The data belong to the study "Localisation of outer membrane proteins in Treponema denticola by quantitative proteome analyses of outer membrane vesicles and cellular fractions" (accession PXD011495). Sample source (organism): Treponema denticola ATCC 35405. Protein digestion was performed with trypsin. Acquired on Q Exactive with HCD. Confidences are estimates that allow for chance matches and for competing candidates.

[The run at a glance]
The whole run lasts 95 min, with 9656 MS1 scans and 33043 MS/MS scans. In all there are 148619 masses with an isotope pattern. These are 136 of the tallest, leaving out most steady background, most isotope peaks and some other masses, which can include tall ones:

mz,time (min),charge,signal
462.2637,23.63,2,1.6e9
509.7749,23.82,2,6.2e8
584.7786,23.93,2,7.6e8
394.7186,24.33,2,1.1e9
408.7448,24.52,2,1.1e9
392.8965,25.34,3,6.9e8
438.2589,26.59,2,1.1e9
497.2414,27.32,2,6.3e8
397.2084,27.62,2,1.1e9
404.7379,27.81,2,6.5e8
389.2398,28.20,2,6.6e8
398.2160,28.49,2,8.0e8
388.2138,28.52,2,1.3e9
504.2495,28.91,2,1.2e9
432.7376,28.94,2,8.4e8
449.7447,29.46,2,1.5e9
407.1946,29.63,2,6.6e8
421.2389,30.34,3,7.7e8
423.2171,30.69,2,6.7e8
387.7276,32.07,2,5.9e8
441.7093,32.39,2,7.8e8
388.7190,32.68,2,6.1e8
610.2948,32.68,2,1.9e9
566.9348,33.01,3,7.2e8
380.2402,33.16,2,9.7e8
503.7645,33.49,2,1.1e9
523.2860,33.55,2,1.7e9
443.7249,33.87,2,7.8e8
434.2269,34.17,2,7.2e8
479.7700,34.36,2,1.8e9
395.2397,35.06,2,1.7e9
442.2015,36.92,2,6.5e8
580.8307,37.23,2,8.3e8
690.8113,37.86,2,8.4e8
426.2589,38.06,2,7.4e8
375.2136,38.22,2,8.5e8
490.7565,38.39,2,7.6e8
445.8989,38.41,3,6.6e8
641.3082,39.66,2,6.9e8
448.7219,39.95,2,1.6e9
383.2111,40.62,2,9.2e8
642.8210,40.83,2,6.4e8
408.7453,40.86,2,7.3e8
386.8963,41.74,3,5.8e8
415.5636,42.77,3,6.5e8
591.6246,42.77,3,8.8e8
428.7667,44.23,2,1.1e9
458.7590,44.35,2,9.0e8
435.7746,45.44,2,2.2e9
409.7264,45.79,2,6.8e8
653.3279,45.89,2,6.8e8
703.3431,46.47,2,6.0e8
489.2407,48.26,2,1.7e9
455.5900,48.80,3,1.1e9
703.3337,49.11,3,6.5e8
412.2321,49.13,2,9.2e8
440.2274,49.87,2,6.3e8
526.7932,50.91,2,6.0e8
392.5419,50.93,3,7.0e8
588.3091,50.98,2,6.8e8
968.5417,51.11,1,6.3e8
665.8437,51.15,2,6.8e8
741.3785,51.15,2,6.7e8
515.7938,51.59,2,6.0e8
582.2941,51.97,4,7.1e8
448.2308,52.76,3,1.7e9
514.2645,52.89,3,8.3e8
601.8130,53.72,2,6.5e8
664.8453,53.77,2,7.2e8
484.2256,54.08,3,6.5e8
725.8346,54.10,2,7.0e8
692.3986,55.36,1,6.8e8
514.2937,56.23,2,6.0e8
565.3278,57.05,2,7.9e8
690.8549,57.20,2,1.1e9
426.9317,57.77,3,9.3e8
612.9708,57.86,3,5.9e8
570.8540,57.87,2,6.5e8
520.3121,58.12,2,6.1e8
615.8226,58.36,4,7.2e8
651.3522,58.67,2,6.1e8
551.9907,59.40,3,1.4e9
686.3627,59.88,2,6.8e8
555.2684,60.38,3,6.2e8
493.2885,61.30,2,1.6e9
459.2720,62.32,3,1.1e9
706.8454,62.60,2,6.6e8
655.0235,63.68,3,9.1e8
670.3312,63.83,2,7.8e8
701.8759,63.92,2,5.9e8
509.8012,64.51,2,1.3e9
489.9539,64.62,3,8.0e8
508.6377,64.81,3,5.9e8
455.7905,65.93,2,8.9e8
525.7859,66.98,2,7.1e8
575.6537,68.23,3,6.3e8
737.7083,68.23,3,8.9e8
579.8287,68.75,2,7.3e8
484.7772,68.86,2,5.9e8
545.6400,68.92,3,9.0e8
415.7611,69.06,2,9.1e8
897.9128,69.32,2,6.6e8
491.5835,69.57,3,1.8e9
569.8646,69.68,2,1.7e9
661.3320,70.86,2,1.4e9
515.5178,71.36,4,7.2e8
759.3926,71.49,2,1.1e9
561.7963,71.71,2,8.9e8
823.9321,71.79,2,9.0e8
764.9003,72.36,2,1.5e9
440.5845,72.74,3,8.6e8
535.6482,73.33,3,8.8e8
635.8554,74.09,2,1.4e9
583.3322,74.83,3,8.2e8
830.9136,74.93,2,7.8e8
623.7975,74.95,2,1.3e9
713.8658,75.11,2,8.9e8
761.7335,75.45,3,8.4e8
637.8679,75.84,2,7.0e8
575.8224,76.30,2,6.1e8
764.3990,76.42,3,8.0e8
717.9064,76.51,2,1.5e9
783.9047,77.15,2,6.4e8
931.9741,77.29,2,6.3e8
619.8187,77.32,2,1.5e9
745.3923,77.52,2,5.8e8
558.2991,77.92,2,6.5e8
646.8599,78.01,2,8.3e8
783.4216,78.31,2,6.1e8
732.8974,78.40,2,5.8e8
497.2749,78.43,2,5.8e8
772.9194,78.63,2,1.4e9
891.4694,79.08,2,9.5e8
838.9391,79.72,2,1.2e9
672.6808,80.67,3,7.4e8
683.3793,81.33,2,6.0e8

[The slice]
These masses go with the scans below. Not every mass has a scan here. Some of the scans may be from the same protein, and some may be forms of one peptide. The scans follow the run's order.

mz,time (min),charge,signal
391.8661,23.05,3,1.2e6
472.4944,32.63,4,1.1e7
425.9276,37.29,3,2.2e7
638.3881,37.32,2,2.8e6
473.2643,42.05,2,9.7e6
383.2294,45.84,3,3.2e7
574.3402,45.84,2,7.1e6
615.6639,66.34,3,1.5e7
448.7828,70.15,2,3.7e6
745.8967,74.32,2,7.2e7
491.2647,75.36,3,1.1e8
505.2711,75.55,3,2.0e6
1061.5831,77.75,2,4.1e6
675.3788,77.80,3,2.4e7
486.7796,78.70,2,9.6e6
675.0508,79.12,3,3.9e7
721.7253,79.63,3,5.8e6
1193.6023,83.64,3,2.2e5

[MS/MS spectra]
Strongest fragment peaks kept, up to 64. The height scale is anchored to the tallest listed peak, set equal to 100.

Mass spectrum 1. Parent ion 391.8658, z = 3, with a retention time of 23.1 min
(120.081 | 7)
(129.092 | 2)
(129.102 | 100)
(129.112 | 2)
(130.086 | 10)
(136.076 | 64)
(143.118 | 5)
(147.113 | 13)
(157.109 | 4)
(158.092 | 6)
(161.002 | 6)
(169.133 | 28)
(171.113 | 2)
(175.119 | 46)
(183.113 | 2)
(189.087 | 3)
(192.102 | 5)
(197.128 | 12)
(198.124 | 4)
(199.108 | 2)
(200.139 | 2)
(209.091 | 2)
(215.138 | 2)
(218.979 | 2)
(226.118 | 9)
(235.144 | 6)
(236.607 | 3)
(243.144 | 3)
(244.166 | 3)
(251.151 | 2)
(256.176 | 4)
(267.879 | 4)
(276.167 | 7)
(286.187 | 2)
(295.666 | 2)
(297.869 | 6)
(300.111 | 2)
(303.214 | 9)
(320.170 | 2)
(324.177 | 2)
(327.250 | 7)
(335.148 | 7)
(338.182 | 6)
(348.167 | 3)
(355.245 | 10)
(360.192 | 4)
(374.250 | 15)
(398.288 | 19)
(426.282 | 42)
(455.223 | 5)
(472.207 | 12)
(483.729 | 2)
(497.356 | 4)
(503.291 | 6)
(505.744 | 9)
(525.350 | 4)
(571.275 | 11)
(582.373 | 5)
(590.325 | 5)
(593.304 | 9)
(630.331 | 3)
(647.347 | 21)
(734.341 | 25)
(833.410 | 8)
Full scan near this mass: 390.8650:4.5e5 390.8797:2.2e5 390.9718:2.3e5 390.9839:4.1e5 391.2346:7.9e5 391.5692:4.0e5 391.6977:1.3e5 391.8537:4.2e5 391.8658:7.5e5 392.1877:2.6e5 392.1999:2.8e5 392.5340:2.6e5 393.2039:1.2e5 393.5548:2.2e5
First choice: DKPVYVHC[Carbamidomethyl]R
Certainty: very strong, 98%
What each peak is:
175.119 y1 +R
335.148 y2 +C[Carbamidomethyl]
472.207 y3 +H
236.607 y3^2
571.275 y4 +V
734.341 y5 +Y
833.410 y6 +V
157.109 y1-H2O
158.092 y1-NH3
226.118 b2-H2O
360.192 int(PVY)
129.112 imm. R
136.076 imm. Y
Probably mixed in: RVVAVGSEAKR [z=3] - b2 256.176, y2 303.214, b3 355.245, y3 374.250, b4 426.282, y4 503.291, b5 525.350, b6 582.373, y5 590.325, y6 647.347

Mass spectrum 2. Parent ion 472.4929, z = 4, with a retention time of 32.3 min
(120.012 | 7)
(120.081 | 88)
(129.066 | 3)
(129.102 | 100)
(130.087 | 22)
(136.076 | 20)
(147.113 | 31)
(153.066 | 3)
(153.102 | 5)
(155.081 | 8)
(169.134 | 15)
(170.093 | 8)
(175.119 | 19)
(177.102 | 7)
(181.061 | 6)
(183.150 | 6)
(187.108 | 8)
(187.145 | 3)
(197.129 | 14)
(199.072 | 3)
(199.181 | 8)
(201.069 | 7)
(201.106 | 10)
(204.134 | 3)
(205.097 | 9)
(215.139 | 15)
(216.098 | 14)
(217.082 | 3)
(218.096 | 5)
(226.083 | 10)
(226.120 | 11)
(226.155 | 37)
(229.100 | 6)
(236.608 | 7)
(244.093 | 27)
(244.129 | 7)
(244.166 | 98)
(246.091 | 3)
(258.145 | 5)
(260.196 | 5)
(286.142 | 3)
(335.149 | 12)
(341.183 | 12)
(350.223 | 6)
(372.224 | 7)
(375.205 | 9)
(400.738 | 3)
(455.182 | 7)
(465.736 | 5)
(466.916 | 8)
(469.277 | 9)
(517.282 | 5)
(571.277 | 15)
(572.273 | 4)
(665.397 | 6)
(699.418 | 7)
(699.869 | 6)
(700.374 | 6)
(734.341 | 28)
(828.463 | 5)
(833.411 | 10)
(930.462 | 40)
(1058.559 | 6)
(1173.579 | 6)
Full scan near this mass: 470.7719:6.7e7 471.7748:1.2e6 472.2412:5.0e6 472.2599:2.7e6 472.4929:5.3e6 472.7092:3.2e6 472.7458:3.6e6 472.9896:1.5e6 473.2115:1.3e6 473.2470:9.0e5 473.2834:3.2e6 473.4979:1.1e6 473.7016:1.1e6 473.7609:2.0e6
First choice: MNEIPKDKPVYVHC[Carbamidomethyl]R at M+1
Certainty: very strong, 99%
What each peak is:
175.119 y1 +R
335.149 y2 +C[Carbamidomethyl]
236.608 y3^2 +H
571.277 y4 +V
286.142 y4^2
734.341 y5 +Y
833.411 y6 +V
930.462 y7 +P
465.736 y7^2
1058.559 y8 +K
1173.579 y9 +D
699.869 y11^2 +PK
466.916 y11^3
246.091 b2 +MN
455.182 y3-NH3
218.096 a2
341.183 int(PKD)
372.224 int(KDK)
469.277 int(PKDK)
665.397 int(PKDKPV)
136.076 imm. Y
700.374 y11^2 M+1

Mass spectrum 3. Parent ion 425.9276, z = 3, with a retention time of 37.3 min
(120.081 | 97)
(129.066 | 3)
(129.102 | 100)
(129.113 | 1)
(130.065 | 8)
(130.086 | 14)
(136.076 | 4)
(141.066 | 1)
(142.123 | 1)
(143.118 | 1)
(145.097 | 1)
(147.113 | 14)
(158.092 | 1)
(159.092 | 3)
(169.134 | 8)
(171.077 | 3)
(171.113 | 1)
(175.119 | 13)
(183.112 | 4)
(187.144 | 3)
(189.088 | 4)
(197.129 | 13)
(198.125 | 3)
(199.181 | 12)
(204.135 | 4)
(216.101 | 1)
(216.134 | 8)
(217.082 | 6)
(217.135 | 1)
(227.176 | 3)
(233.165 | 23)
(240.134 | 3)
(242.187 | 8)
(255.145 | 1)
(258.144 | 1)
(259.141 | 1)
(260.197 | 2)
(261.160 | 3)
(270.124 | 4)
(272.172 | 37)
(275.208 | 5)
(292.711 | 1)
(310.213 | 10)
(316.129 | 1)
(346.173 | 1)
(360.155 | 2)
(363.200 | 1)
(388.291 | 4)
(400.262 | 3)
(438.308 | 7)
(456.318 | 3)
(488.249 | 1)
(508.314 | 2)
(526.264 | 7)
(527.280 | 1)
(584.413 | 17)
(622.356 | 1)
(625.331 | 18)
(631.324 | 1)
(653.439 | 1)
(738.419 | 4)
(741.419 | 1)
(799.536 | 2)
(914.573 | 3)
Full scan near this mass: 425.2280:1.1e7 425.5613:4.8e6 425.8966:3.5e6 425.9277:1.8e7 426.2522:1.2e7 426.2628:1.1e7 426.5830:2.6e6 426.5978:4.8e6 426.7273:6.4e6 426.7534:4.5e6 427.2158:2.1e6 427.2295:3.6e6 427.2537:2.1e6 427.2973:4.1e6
First choice: FLTDSKPVLKK
Certainty: very strong, 99%
What each peak is:
147.113 y1 +K
275.208 y2 +K
388.291 y3 +L
584.413 y5 +PV
292.711 y5^2
799.536 y7 +SK
914.573 y8 +D
508.314 y9^2 +T
261.160 b2 +FL
129.102 y1-H2O
130.086 y1-NH3
233.165 a2
310.213 int(PVL)
438.308 int(KPVL)
120.081 imm. F

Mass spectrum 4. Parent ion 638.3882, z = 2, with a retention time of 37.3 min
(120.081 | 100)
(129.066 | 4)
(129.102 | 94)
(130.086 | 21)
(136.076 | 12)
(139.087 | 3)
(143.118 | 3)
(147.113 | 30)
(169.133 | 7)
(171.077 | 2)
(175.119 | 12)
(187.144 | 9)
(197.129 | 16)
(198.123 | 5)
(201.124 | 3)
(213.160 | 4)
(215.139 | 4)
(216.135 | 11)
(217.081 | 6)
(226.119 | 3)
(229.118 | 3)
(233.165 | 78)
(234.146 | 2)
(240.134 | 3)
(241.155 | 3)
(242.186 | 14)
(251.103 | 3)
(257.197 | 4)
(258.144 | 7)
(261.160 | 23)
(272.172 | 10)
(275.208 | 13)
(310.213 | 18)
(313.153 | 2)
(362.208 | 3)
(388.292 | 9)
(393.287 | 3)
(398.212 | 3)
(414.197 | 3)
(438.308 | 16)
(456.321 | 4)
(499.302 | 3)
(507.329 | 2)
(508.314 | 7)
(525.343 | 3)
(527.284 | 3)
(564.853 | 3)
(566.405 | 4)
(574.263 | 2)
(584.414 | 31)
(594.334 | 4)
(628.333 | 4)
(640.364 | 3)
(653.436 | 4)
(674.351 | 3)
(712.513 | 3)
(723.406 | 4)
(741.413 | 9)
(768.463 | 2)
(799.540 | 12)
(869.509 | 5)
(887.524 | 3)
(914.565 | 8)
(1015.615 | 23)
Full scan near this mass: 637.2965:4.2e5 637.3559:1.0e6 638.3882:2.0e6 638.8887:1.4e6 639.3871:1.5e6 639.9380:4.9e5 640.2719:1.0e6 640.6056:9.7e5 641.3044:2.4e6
Same neutral mass as scan 3, in a different charge state and at about the same time. Shared peaks include scan 3's b2, y1, y2, y3, y5, y7, y8 and y9^2.
First choice: FLTDSKPVLKK
Certainty: very strong, 99%
What each peak is:
147.113 y1 +K
275.208 y2 +K
388.292 y3 +L
584.414 y5 +PV
712.513 y6 +K
799.540 y7 +S
914.565 y8 +D
1015.615 y9 +T
508.314 y9^2
564.853 y10^2 +L
261.160 b2 +FL
362.208 b3 +T
129.102 y1-H2O
130.086 y1-NH3
257.197 y2-H2O
499.302 y9-H2O^2
674.351 b6-H2O
233.165 a2
169.133 int(PV-CO)
187.144 int(LT-CO)
197.129 int(PV)
198.123 int(SK-H2O)
213.160 int(VL)
215.139 int(LT)
216.135 int(SK)
217.081 int(TD)
242.186 int(LK)
310.213 int(PVL)
438.308 int(KPVL)
120.081 imm. F

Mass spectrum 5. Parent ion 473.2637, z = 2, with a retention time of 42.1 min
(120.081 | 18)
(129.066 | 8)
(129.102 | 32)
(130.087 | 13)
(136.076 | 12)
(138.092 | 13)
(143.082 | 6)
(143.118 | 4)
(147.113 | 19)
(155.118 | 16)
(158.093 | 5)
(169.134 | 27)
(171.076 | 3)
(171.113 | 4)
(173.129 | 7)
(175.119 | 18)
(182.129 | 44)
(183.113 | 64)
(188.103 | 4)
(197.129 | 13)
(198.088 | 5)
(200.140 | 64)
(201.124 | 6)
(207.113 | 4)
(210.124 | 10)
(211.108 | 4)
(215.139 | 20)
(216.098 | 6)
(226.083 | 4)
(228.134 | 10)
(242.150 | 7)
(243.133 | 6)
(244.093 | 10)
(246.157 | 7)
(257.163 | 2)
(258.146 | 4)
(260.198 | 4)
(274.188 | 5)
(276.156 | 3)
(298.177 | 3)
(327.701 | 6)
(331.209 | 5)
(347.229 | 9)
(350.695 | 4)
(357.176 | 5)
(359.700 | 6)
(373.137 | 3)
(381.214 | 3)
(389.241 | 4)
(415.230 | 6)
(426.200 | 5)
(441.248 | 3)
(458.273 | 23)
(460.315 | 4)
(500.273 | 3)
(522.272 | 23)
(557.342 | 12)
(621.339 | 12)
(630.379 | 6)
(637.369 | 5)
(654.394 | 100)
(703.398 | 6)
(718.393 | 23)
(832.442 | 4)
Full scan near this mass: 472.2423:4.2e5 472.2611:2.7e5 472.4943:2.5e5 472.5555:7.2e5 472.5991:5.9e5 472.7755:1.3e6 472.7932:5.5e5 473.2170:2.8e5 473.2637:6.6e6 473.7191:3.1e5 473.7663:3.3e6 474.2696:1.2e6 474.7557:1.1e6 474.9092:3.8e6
First choice: QVPVTM[Oxidation]VR
Certainty: very strong, 99%
What each peak is:
175.119 y1 +R
274.188 y2 +V
522.272 y4 +TM[Oxidation]
621.339 y5 +V
718.393 y6 +P
359.700 y6^2
228.134 b2 +QV
158.093 y1-NH3
257.163 y2-NH3
458.273 y4-CH4SO
557.342 y5-CH4SO
654.394 y6-CH4SO
327.701 y6-CH4SO^2
350.695 y6-H2O^2
210.124 b2-H2O
211.108 b2-NH3
200.140 a2
298.177 int(PVT)

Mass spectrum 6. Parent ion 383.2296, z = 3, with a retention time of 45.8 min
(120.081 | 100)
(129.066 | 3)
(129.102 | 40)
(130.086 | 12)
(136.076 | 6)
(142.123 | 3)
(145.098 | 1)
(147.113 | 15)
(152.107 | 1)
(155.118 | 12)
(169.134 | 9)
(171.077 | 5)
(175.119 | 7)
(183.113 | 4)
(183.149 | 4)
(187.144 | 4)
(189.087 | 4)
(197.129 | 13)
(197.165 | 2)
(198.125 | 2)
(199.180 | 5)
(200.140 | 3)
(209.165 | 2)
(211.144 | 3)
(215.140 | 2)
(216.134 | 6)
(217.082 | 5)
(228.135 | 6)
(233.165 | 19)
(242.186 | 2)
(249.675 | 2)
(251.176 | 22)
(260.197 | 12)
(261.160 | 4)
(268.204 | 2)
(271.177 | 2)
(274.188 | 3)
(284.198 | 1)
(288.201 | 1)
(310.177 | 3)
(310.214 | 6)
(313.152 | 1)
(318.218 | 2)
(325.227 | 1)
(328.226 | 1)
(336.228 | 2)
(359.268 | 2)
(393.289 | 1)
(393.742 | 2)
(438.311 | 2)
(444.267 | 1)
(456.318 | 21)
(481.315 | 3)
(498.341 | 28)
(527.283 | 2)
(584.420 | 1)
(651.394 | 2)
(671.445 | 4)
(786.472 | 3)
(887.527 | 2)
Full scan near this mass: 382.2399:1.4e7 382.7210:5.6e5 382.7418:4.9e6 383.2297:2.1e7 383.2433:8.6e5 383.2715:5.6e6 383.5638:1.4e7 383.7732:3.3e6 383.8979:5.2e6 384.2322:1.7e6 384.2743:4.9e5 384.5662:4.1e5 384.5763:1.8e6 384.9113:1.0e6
Against scan 3, the neutral mass is about 128.09 Da lighter. The peaks in common include that scan's b2 and y1. Shifted by that mass, divided by the ion's charge: scan 3's y3 to 260.197 (y2 here), y5 to 456.318 (y4 here), y7 to 671.445 (y6 here), y8 to 786.472 (y7 here), y9^2 to 444.267 (y8^2 here).
First choice: FLTDSKPVLK
Certainty: very strong, 99%
What each peak is:
147.113 y1 +K
260.197 y2 +L
359.268 y3 +V
456.318 y4 +P
584.420 y5 +K
671.445 y6 +S
336.228 y6^2
786.472 y7 +D
393.742 y7^2
887.527 y8 +T
444.267 y8^2
261.160 b2 +FL
129.102 y1-H2O
130.086 y1-NH3
242.186 y2-H2O
438.311 y4-H2O
284.198 y5-NH3^2
233.165 a2
169.134 int(PV-CO)
187.144 int(LT-CO)
189.087 int(TD-CO)
197.129 int(PV)
198.125 int(SK-H2O)
215.140 int(LT)
216.134 int(SK)
217.082 int(TD)
310.214 int(PVL)
325.227 int(KPV)
120.081 imm. F

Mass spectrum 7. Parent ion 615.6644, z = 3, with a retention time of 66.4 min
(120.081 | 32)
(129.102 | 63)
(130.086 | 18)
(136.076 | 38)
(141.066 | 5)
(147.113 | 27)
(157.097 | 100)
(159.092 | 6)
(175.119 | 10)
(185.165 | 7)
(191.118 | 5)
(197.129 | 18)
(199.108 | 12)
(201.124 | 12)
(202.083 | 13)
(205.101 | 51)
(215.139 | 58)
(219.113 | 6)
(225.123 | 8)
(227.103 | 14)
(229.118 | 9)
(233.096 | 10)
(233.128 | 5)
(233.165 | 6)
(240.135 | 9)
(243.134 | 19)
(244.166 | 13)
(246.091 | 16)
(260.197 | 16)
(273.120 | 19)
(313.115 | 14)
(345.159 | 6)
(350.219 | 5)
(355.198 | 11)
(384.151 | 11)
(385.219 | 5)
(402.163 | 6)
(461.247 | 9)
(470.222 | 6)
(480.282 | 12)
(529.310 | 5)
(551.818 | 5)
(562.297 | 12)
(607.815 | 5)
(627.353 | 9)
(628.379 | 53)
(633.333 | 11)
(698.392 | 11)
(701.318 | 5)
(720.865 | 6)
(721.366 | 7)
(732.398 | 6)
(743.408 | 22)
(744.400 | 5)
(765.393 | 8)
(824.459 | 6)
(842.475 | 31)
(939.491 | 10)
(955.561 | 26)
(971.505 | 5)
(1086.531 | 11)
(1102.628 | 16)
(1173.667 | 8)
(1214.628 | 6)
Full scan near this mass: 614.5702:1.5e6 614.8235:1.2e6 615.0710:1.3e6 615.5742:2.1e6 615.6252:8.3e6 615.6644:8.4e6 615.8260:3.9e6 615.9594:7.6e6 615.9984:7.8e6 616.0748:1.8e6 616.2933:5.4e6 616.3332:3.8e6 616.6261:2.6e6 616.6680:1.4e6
First choice: ELVESNAFIVDVREPK
Certainty: very strong, 99%
What each peak is:
147.113 y1 +K
244.166 y2 +P
529.310 y4 +RE
628.379 y5 +V
743.408 y6 +D
842.475 y7 +V
955.561 y8 +I
1102.628 y9 +F
551.818 y9^2
1173.667 y10 +A
243.134 b2 +EL
129.102 y1-H2O
130.086 y1-NH3
355.198 y3-H2O
824.459 y7-H2O
225.123 b2-H2O
215.139 a2
273.120 int(SNA)
385.219 int(VRE)
402.163 int(ESNA)
120.081 imm. F
Probably mixed in: TMGDPEKDC[Carbamidomethyl]LAFGYLK [z=3] - b2 233.096, y2 260.197, y4 480.282, y5 627.353, y6 698.392, y8 971.505, y9 1086.531, y10 1214.628

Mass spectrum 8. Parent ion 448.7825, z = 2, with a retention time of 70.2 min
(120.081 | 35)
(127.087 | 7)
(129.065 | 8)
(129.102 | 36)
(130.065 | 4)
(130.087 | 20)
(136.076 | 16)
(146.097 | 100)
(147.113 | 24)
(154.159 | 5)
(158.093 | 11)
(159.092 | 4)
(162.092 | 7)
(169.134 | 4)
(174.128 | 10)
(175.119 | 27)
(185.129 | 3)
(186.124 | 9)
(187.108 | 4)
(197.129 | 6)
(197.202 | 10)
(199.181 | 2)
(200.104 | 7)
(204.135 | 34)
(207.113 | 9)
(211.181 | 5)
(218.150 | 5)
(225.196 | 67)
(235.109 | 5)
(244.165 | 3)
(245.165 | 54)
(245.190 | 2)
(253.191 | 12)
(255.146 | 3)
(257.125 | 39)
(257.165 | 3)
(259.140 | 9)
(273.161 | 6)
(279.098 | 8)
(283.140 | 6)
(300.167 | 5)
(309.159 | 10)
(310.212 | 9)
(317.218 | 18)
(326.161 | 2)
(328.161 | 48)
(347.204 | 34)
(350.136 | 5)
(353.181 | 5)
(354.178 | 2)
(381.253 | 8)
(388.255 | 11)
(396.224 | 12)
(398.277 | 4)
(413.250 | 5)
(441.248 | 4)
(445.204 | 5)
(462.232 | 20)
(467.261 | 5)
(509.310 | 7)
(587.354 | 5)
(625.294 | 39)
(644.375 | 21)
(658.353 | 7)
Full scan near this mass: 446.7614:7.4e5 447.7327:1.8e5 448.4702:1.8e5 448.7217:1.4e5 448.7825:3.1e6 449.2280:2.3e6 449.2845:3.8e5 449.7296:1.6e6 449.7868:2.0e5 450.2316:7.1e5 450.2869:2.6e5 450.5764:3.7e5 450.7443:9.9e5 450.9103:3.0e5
First choice: [Delta:H(2)C(2)]-ILGAQAIGK
Certainty: strong, 90%
What each peak is:
147.113 y1 +K
204.135 y2 +G
317.218 y3 +I
388.255 y4 +A
587.354 y6 +AQ
644.375 y7 +G
253.191 b2 +[Delta:H(2)C(2)]-IL
310.212 b3 +G
381.253 b4 +A
509.310 b5 +Q
129.102 y1-H2O
130.087 y1-NH3
186.124 y2-H2O
187.108 y2-NH3
225.196 a2
257.125 int(GAQ)
328.161 int(GAQA)

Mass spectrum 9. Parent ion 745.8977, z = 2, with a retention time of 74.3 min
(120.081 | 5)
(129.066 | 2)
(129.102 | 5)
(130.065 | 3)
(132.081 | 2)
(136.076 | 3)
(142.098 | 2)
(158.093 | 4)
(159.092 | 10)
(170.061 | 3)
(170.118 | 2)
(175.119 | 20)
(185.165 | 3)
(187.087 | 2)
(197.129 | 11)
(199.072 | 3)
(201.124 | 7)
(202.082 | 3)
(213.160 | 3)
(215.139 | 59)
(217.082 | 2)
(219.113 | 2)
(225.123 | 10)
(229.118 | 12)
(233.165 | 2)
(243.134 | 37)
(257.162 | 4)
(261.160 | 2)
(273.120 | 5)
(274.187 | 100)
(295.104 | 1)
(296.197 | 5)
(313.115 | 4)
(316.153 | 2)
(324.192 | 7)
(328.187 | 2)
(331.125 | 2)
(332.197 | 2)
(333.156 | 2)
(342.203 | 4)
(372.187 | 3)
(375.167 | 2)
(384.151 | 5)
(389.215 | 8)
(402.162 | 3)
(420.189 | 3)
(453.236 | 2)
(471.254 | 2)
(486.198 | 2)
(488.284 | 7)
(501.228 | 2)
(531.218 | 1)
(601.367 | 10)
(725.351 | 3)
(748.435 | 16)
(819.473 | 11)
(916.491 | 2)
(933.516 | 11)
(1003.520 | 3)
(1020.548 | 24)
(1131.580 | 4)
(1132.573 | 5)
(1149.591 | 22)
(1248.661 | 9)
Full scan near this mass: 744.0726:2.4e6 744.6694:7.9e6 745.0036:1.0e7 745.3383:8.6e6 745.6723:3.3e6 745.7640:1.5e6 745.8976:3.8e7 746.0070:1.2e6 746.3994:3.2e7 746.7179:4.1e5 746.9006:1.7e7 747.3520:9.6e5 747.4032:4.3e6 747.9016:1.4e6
Relative to scan 7, this peptide measures about 354.19 Da lighter. The peaks in common include that scan's b2. Moved by the same mass: scan 7's y4 to 175.119 (y1 here), y5 to 274.187 (y2 here), y6 to 389.215 (y3 here), y7 to 488.284 (y4 here), y8 to 601.367 (y5 here).
First choice: ELVESNAFIVDVR
Certainty: very strong, 99%
What each peak is:
175.119 y1 +R
274.187 y2 +V
389.215 y3 +D
488.284 y4 +V
601.367 y5 +I
748.435 y6 +F
819.473 y7 +A
933.516 y8 +N
1020.548 y9 +S
1149.591 y10 +E
1248.661 y11 +V
243.134 b2 +EL
342.203 b3 +V
158.093 y1-NH3
257.162 y2-NH3
372.187 y3-NH3
916.491 y8-NH3
1131.580 y10-H2O
1132.573 y10-NH3
225.123 b2-H2O
324.192 b3-H2O
453.236 b4-H2O
725.351 b7-H2O
215.139 a2
185.165 int(LV-CO)
199.072 int(ES-H2O)
201.124 int(VE-CO)
202.082 int(SN)
213.160 int(LV)
217.082 int(ES)
219.113 int(AF)
229.118 int(VE)
233.165 int(FI-CO)
261.160 int(FI)
273.120 int(SNA)
313.115 int(ESN-H2O)
316.153 int(VES)
328.187 int(IVD)
331.125 int(ESN)
332.197 int(AFI)
333.156 int(NAF)
402.162 int(ESNA)
420.189 int(SNAF)
120.081 imm. F

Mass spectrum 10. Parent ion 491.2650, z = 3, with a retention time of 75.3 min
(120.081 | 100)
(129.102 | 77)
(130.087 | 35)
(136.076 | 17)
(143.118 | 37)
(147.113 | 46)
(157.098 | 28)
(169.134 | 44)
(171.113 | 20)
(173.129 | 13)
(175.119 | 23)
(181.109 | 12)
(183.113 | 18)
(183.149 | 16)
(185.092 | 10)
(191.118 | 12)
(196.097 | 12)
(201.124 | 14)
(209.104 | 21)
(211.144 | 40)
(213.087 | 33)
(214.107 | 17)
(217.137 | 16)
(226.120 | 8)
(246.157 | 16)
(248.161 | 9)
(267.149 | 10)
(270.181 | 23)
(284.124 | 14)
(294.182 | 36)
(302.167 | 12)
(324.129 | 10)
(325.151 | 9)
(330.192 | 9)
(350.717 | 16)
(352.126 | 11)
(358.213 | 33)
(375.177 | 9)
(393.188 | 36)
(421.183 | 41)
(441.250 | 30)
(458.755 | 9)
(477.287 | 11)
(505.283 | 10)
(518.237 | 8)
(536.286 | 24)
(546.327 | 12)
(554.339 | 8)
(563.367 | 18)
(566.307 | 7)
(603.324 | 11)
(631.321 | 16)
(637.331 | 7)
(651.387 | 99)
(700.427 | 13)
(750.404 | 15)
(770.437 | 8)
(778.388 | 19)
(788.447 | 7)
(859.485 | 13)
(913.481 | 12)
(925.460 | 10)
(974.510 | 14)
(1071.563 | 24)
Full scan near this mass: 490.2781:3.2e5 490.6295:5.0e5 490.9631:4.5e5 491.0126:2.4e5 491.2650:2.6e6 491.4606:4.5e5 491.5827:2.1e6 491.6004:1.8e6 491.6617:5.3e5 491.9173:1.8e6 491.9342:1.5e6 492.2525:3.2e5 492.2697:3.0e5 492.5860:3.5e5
First choice: VGLMPDAHPLFFK
Certainty: very strong, 99%
What each peak is:
147.113 y1 +K
294.182 y2 +F
441.250 y3 +F
554.339 y4 +L
651.387 y5 +P
788.447 y6 +H
859.485 y7 +A
974.510 y8 +D
1071.563 y9 +P
536.286 y9^2
157.098 b2 +VG
270.181 b3 +L
130.087 y1-NH3
129.102 a2
143.118 int(GL-CO)
171.113 int(GL)
181.109 int(AH-CO)
183.149 int(PL-CO)
185.092 int(PD-CO)
209.104 int(AH)
211.144 int(PL)
213.087 int(PD)
284.124 int(PDA)
324.129 int(DAH)
358.213 int(PLF)
421.183 int(PDAH)
505.283 int(PLFF)
518.237 int(PDAHP)
631.321 int(PDAHPL)
120.081 imm. F

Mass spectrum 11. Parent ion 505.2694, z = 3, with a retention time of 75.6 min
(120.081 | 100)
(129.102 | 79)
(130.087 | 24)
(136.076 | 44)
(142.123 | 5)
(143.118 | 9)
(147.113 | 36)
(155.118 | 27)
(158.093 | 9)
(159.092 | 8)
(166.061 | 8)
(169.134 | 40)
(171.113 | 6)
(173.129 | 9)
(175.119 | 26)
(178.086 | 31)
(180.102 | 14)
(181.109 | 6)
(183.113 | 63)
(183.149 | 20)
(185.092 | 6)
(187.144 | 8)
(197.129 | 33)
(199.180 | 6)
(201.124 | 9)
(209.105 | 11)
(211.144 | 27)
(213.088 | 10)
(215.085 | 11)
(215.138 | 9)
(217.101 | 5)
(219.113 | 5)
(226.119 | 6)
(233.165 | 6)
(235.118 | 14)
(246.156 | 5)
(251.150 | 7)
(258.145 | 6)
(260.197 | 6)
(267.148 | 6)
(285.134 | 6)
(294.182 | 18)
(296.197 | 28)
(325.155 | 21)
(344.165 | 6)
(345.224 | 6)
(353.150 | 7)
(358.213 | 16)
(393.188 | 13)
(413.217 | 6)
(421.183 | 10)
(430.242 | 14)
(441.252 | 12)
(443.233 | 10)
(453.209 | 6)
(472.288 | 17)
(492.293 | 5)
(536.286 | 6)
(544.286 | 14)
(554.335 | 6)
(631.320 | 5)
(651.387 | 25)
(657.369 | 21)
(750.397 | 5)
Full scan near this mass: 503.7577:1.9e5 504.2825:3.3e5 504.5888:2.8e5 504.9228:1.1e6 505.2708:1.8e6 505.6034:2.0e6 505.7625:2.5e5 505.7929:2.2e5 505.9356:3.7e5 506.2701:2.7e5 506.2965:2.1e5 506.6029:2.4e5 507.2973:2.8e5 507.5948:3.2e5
Against scan 10, the neutral mass is about 42.01 Da heavier. Shared peaks include scan 10's y1, y2, y3, y4, y5 and y9^2.
First choice: [Delta:H(2)C(2)]-VGLM[Oxidation]PDAHPLFFK
Certainty: strong, 85%
What each peak is:
147.113 y1 +K
294.182 y2 +F
441.252 y3 +F
554.335 y4 +L
651.387 y5 +P
430.242 y7^2 +AH
536.286 y9^2 +PD
183.113 b2 +[Delta:H(2)C(2)]-VG
296.197 b3 +L
443.233 b4 +M[Oxidation]
129.102 y1-H2O
130.087 y1-NH3
155.118 a2
358.213 int(PLF)
421.183 int(PDAH)
631.320 int(PDAHPL)
120.081 imm. F

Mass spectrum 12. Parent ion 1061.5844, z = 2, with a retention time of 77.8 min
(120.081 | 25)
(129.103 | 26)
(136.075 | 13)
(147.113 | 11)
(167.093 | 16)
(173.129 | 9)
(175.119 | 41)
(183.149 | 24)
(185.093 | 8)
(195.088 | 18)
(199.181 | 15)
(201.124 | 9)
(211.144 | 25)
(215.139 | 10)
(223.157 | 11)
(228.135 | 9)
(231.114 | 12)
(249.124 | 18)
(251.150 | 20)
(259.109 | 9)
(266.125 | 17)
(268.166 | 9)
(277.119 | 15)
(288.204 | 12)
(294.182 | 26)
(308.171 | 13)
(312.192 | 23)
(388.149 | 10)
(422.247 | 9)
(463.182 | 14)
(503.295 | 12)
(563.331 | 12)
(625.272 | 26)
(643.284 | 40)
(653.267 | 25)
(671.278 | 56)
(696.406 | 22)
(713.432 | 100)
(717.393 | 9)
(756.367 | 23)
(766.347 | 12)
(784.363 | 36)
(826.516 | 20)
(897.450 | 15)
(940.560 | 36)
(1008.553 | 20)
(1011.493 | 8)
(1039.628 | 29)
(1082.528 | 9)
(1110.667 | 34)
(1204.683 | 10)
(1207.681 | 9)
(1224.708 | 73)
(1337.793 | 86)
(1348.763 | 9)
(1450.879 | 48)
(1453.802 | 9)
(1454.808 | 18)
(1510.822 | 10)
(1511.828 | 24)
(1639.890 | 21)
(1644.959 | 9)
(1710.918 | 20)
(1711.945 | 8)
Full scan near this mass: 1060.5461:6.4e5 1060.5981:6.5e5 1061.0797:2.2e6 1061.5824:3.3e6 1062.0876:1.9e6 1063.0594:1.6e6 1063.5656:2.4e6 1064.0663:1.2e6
First choice: EFEAGHLLNAVNIPLSQLR at M+1
Certainty: very strong, 99%
What each peak is:
175.119 y1 +R
288.204 y2 +L
503.295 y4 +SQ
713.432 y6 +PL
826.516 y7 +I
940.560 y8 +N
1039.628 y9 +V
1110.667 y10 +A
1224.708 y11 +N
1337.793 y12 +L
1450.879 y13 +L
1644.959 y15 +GH
277.119 b2 +EF
671.278 b6
784.363 b7 +L
897.450 b8 +L
1011.493 b9 +N
1082.528 b10 +A
696.406 y6-NH3
1207.681 y11-NH3
259.109 b2-H2O
388.149 b3-H2O
653.267 b6-H2O
766.347 b7-H2O
249.124 a2
643.284 a6
756.367 a7
167.093 int(GH-CO)
173.129 int(LS-CO)
183.149 int(IP-CO)
195.088 int(GH)
201.124 int(LS)
211.144 int(IP)
223.157 int(HL-CO)
228.135 int(LN)
251.150 int(HL)
266.125 int(AGH)
308.171 int(GHL)
120.081 imm. F

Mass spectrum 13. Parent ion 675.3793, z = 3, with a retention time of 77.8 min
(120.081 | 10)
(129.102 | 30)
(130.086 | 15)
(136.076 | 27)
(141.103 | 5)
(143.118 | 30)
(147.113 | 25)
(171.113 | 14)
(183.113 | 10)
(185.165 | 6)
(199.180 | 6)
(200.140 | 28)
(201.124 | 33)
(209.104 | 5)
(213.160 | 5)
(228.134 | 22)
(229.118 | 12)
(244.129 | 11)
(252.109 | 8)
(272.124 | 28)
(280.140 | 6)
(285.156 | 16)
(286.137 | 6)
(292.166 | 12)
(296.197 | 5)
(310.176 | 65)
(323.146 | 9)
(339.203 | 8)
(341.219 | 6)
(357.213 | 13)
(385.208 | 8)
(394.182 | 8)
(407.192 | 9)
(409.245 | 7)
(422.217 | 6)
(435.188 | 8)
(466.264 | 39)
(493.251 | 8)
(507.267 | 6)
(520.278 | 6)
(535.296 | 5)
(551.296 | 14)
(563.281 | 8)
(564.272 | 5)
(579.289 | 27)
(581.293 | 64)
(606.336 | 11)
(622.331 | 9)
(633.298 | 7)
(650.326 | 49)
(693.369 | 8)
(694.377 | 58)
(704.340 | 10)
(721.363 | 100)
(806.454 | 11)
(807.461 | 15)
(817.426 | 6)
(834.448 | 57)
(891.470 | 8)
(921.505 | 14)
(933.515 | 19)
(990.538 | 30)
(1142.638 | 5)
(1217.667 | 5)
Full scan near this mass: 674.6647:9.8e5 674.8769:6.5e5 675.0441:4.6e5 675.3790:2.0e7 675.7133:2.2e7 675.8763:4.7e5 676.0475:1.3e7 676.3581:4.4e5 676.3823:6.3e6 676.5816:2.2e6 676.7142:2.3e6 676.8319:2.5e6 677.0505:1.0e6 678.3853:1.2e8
First choice: DIVNHAALVGLNILN[Deamidated]GVYK
Certainty: very strong, 99%
What each peak is:
147.113 y1 +K
310.176 y2 +Y
409.245 y3 +V
466.264 y4 +G
581.293 y5 +N[Deamidated]
694.377 y6 +L
807.461 y7 +I
921.505 y8 +N
229.118 b2 +DI
579.289 b5 +VNH
650.326 b6 +A
721.363 b7 +A
834.448 b8 +L
933.515 b9 +V
990.538 b10 +G
1217.667 b12 +LN
129.102 y1-H2O
130.086 y1-NH3
292.166 y2-H2O
564.272 y5-NH3
633.298 b6-NH3
704.340 b7-NH3
817.426 b8-NH3
201.124 a2
551.296 a5
622.331 a6
693.369 a7
806.454 a8
143.118 int(GL-CO)
171.113 int(GL)
185.165 int(IV-CO)
200.140 int(LN-CO)
209.104 int(HA)
213.160 int(IV)
228.134 int(LN)
252.109 int(NH)
272.124 int(N[Deamidated]GV)
280.140 int(HAA)
285.156 int(GLN)
323.146 int(NHA)
341.219 int(LNI)
385.208 int(LN[Deamidated]GV)
394.182 int(NHAA)
422.217 int(VNHA)
435.188 int(N[Deamidated]GVY)
136.076 imm. Y

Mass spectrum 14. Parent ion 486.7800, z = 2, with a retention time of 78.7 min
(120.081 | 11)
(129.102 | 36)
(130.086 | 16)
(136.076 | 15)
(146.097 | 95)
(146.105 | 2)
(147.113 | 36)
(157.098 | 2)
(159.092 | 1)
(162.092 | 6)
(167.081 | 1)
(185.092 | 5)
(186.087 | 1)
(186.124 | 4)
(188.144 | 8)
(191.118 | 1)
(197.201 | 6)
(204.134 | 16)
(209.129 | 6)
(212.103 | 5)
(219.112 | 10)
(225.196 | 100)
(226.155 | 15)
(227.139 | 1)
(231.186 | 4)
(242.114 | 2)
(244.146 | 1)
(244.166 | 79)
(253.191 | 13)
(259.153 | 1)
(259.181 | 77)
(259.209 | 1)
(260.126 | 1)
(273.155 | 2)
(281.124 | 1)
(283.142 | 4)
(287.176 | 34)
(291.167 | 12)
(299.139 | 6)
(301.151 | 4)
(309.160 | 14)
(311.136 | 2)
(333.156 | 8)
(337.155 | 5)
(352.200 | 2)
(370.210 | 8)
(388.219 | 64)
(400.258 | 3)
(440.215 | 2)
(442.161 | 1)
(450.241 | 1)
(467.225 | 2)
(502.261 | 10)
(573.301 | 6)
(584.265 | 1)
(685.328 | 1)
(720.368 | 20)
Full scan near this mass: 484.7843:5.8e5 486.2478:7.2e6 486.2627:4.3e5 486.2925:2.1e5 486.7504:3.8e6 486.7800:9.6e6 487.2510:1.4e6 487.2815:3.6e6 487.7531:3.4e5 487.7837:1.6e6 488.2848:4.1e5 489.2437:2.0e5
First choice: [Delta:H(2)C(2)]-LIFANPSGK
Certainty: strong, 90%
What each peak is:
147.113 y1 +K
204.134 y2 +G
291.167 y3 +S
388.219 y4 +P
502.261 y5 +N
573.301 y6 +A
720.368 y7 +F
253.191 b2 +[Delta:H(2)C(2)]-LI
400.258 b3 +F
129.102 y1-H2O
130.086 y1-NH3
186.124 y2-H2O
273.155 y3-H2O
370.210 y4-H2O
225.196 a2
242.114 int(PSG)
283.142 int(ANP)
333.156 int(FAN)
120.081 imm. F

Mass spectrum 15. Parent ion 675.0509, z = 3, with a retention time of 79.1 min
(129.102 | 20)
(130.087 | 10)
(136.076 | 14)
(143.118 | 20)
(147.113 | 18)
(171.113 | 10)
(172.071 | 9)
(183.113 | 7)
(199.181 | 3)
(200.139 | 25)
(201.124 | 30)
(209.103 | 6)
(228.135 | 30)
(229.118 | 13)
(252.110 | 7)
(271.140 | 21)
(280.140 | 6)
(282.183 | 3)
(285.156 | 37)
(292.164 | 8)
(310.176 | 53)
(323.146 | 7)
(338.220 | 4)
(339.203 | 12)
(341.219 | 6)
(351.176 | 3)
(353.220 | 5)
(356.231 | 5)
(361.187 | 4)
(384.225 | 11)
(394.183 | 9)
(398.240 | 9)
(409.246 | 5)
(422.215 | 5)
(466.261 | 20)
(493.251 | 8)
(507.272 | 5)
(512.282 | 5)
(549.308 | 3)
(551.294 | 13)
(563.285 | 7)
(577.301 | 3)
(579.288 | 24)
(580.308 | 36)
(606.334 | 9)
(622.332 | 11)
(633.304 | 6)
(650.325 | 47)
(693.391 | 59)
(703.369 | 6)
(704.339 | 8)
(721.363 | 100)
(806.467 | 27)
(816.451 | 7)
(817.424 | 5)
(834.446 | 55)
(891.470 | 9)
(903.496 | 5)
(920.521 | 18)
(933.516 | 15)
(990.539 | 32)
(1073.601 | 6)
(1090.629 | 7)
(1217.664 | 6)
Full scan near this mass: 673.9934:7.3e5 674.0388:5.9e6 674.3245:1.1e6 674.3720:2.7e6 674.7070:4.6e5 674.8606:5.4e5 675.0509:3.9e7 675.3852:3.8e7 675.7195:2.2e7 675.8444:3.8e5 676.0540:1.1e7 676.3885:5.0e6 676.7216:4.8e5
Relative to scan 13, this peptide measures about 0.99 Da lighter. Recurring here: scan 13's b8, b9, b10, b12, y1, y2, y3 and y4. Shifted by that mass: scan 13's y5 to 580.308, y6 to 693.391, y8 to 920.521.
First choice: DIVNHAALVGLNILNGVYK
Certainty: very strong, 99%
What each peak is:
147.113 y1 +K
310.176 y2 +Y
409.246 y3 +V
466.261 y4 +G
580.308 y5 +N
693.391 y6 +L
920.521 y8 +NI
1090.629 y10 +GL
229.118 b2 +DI
579.288 b5 +VNH
650.325 b6 +A
721.363 b7 +A
361.187 b7^2
834.446 b8 +L
933.516 b9 +V
990.539 b10 +G
1217.664 b12 +LN
129.102 y1-H2O
130.087 y1-NH3
292.164 y2-H2O
563.285 y5-NH3
903.496 y8-NH3
1073.601 y10-NH3
633.304 b6-NH3
704.339 b7-NH3
817.424 b8-NH3
201.124 a2
551.294 a5
622.332 a6
143.118 int(GL-CO)
171.113 int(GL)
172.071 int(NG)
200.139 int(LN-CO)
209.103 int(HA)
228.135 int(LN)
252.110 int(NH)
271.140 int(NGV)
280.140 int(HAA)
285.156 int(GLN)
323.146 int(NHA)
341.219 int(LNI)
351.176 int(VNH)
384.225 int(VGLN)
394.183 int(NHAA)
398.240 int(GLNI)
422.215 int(VNHA)
136.076 imm. Y

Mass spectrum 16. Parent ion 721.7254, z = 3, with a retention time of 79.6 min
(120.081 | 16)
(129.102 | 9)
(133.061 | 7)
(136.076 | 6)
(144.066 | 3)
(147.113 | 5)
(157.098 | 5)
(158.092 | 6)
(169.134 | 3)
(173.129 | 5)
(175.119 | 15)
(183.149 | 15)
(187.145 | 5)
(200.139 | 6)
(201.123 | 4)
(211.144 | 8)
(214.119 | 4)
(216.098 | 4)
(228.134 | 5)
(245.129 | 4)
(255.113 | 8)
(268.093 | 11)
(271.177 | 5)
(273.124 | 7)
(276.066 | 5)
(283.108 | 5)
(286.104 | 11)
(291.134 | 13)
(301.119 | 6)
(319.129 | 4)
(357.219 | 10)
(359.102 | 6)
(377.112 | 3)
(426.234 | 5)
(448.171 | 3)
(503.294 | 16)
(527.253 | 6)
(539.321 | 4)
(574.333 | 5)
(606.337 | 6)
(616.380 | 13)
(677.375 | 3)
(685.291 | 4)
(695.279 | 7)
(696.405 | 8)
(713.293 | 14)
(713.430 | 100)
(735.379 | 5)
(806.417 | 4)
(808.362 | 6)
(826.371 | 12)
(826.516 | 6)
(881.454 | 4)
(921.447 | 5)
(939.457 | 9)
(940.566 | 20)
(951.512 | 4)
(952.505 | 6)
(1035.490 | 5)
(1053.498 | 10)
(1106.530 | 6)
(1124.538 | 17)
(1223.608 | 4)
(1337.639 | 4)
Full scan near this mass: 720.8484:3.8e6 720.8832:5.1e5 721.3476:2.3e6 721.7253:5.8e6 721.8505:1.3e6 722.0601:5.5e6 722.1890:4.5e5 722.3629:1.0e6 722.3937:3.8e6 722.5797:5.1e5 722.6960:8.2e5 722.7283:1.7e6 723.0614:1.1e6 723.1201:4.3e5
First choice: [Acetyl]-EFEAGHLLNAVNIPLSQLR
Certainty: moderate, 75%
What each peak is:
175.119 y1 +R
503.294 y4 +SQL
616.380 y5 +L
713.430 y6 +P
357.219 y6^2
826.516 y7 +I
940.566 y8 +N
319.129 b2 +[Acetyl]-EF
448.171 b3 +E
713.293 b6 +AGH
826.371 b7 +L
939.457 b8 +L
1053.498 b9 +N
527.253 b9^2
1124.538 b10 +A
1223.608 b11 +V
1337.639 b12 +N
158.092 y1-NH3
271.177 y2-NH3
696.405 y6-NH3
301.119 b2-H2O
695.279 b6-H2O
808.362 b7-H2O
921.447 b8-H2O
1035.490 b9-H2O
1106.530 b10-H2O
144.066 a1
291.134 a2
685.291 a6
173.129 int(LS-CO)
183.149 int(IP-CO)
200.139 int(LN-CO)
201.123 int(LS)
211.144 int(IP)
214.119 int(VN)
216.098 int(SQ)
228.134 int(LN)
426.234 int(PLSQ)
539.321 int(PLSQL)
120.081 imm. F

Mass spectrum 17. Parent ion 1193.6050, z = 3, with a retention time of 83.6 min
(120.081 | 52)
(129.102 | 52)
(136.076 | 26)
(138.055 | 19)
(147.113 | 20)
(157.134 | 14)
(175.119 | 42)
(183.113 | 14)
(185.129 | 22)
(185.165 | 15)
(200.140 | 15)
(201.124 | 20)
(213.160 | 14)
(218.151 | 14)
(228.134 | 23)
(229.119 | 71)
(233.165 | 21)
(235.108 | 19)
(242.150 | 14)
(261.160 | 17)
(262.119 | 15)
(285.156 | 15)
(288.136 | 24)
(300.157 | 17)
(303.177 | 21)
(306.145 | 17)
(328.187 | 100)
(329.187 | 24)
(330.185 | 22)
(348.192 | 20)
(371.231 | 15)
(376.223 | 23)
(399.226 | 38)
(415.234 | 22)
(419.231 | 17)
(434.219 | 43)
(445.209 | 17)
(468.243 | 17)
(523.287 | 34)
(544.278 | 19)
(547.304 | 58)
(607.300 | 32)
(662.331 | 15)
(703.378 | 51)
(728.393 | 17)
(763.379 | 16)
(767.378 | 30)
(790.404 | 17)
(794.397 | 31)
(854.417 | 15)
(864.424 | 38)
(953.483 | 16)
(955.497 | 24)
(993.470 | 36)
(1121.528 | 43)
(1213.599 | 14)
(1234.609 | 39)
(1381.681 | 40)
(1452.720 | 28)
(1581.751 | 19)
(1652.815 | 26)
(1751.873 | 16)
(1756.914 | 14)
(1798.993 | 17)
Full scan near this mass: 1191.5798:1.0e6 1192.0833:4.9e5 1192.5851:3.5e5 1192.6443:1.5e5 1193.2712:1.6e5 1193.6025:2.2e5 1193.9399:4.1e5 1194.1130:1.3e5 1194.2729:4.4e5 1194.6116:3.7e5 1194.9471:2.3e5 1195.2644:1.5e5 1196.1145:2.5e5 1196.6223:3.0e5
First choice: IDVIASFIMLGGTLEDLKELELC[Carbamidomethyl]YSPM[Oxidation]FGTAK at M+1
Certainty: strong, 85%
What each peak is:
147.113 y1 +K
218.151 y2 +A
376.223 y4 +GT
523.287 y5 +F
767.378 y7 +PM[Oxidation]
854.417 y8 +S
229.119 b2 +ID
328.187 b3 +V
129.102 y1-H2O
200.140 y2-H2O
703.378 y7-CH4SO
728.393 b7-H2O
201.124 a2
228.134 int(LGG)
288.136 int(ASF-H2O)
306.145 int(ASF)
330.185 int(SFI-H2O)
348.192 int(SFI)
371.231 int(LKE)
399.226 int(DVIA)
419.231 int(IASF)
120.081 imm. F
136.076 imm. Y

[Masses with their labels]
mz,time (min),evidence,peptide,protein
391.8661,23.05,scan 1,DKPVYVHC[Carbamidomethyl]R,"Coenzyme A disulfide reductase, putative (Q73RD6)"
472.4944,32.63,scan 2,MNEIPKDKPVYVHC[Carbamidomethyl]R at M+1,"Coenzyme A disulfide reductase, putative (Q73RD6)"
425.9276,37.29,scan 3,FLTDSKPVLKK,Modulator of DNA gyrase family protein (Q73N47)
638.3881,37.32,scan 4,FLTDSKPVLKK,Modulator of DNA gyrase family protein (Q73N47)
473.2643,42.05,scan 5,QVPVTM[Oxidation]VR,"Coenzyme A disulfide reductase, putative (Q73RD6)"
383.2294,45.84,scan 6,FLTDSKPVLK,Modulator of DNA gyrase family protein (Q73N47)
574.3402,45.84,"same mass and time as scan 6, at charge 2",FLTDSKPVLK,Modulator of DNA gyrase family protein (Q73N47)
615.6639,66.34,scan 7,ELVESNAFIVDVREPK,"Coenzyme A disulfide reductase, putative (Q73RD6)"
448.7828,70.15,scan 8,[Delta:H(2)C(2)]-ILGAQAIGK,"Coenzyme A disulfide reductase, putative (Q73RD6)"
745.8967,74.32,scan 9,ELVESNAFIVDVR,"Coenzyme A disulfide reductase, putative (Q73RD6)"
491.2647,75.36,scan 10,VGLMPDAHPLFFK,"Coenzyme A disulfide reductase, putative (Q73RD6)"
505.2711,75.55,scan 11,[Delta:H(2)C(2)]-VGLM[Oxidation]PDAHPLFFK,"Coenzyme A disulfide reductase, putative (Q73RD6)"
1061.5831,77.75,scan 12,EFEAGHLLNAVNIPLSQLR at M+1,"Coenzyme A disulfide reductase, putative (Q73RD6)"
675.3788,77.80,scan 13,DIVNHAALVGLNILN[Deamidated]GVYK,"Coenzyme A disulfide reductase, putative (Q73RD6)"
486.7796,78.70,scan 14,[Delta:H(2)C(2)]-LIFANPSGK,"Coenzyme A disulfide reductase, putative (Q73RD6)"
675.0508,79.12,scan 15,DIVNHAALVGLNILNGVYK,"Coenzyme A disulfide reductase, putative (Q73RD6)"
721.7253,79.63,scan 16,[Acetyl]-EFEAGHLLNAVNIPLSQLR (uncertain),"Coenzyme A disulfide reductase, putative (Q73RD6), if the peptide is right"
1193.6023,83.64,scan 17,IDVIASFIMLGGTLEDLKELELC[Carbamidomethyl]YSPM[Oxidation]FGTAK at M+1,"Coenzyme A disulfide reductase, putative (Q73RD6)"

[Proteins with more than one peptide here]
- Scans 1, 2, 5, 7, 8, 9, 10, 11, 12, 13, 14, 15 and 17: 11 peptides of Coenzyme A disulfide reductase, putative (TDE_0153, Q73RD6). These scans cover residues 365-395, 402-495 and 498-512 of its 565 residues. Scan 16 may belong here too.
- Scans 3, 4 and 6: 2 peptides of Modulator of DNA gyrase family protein (TDE_1309, Q73N47). These scans cover residues 8-18 of its 475 residues.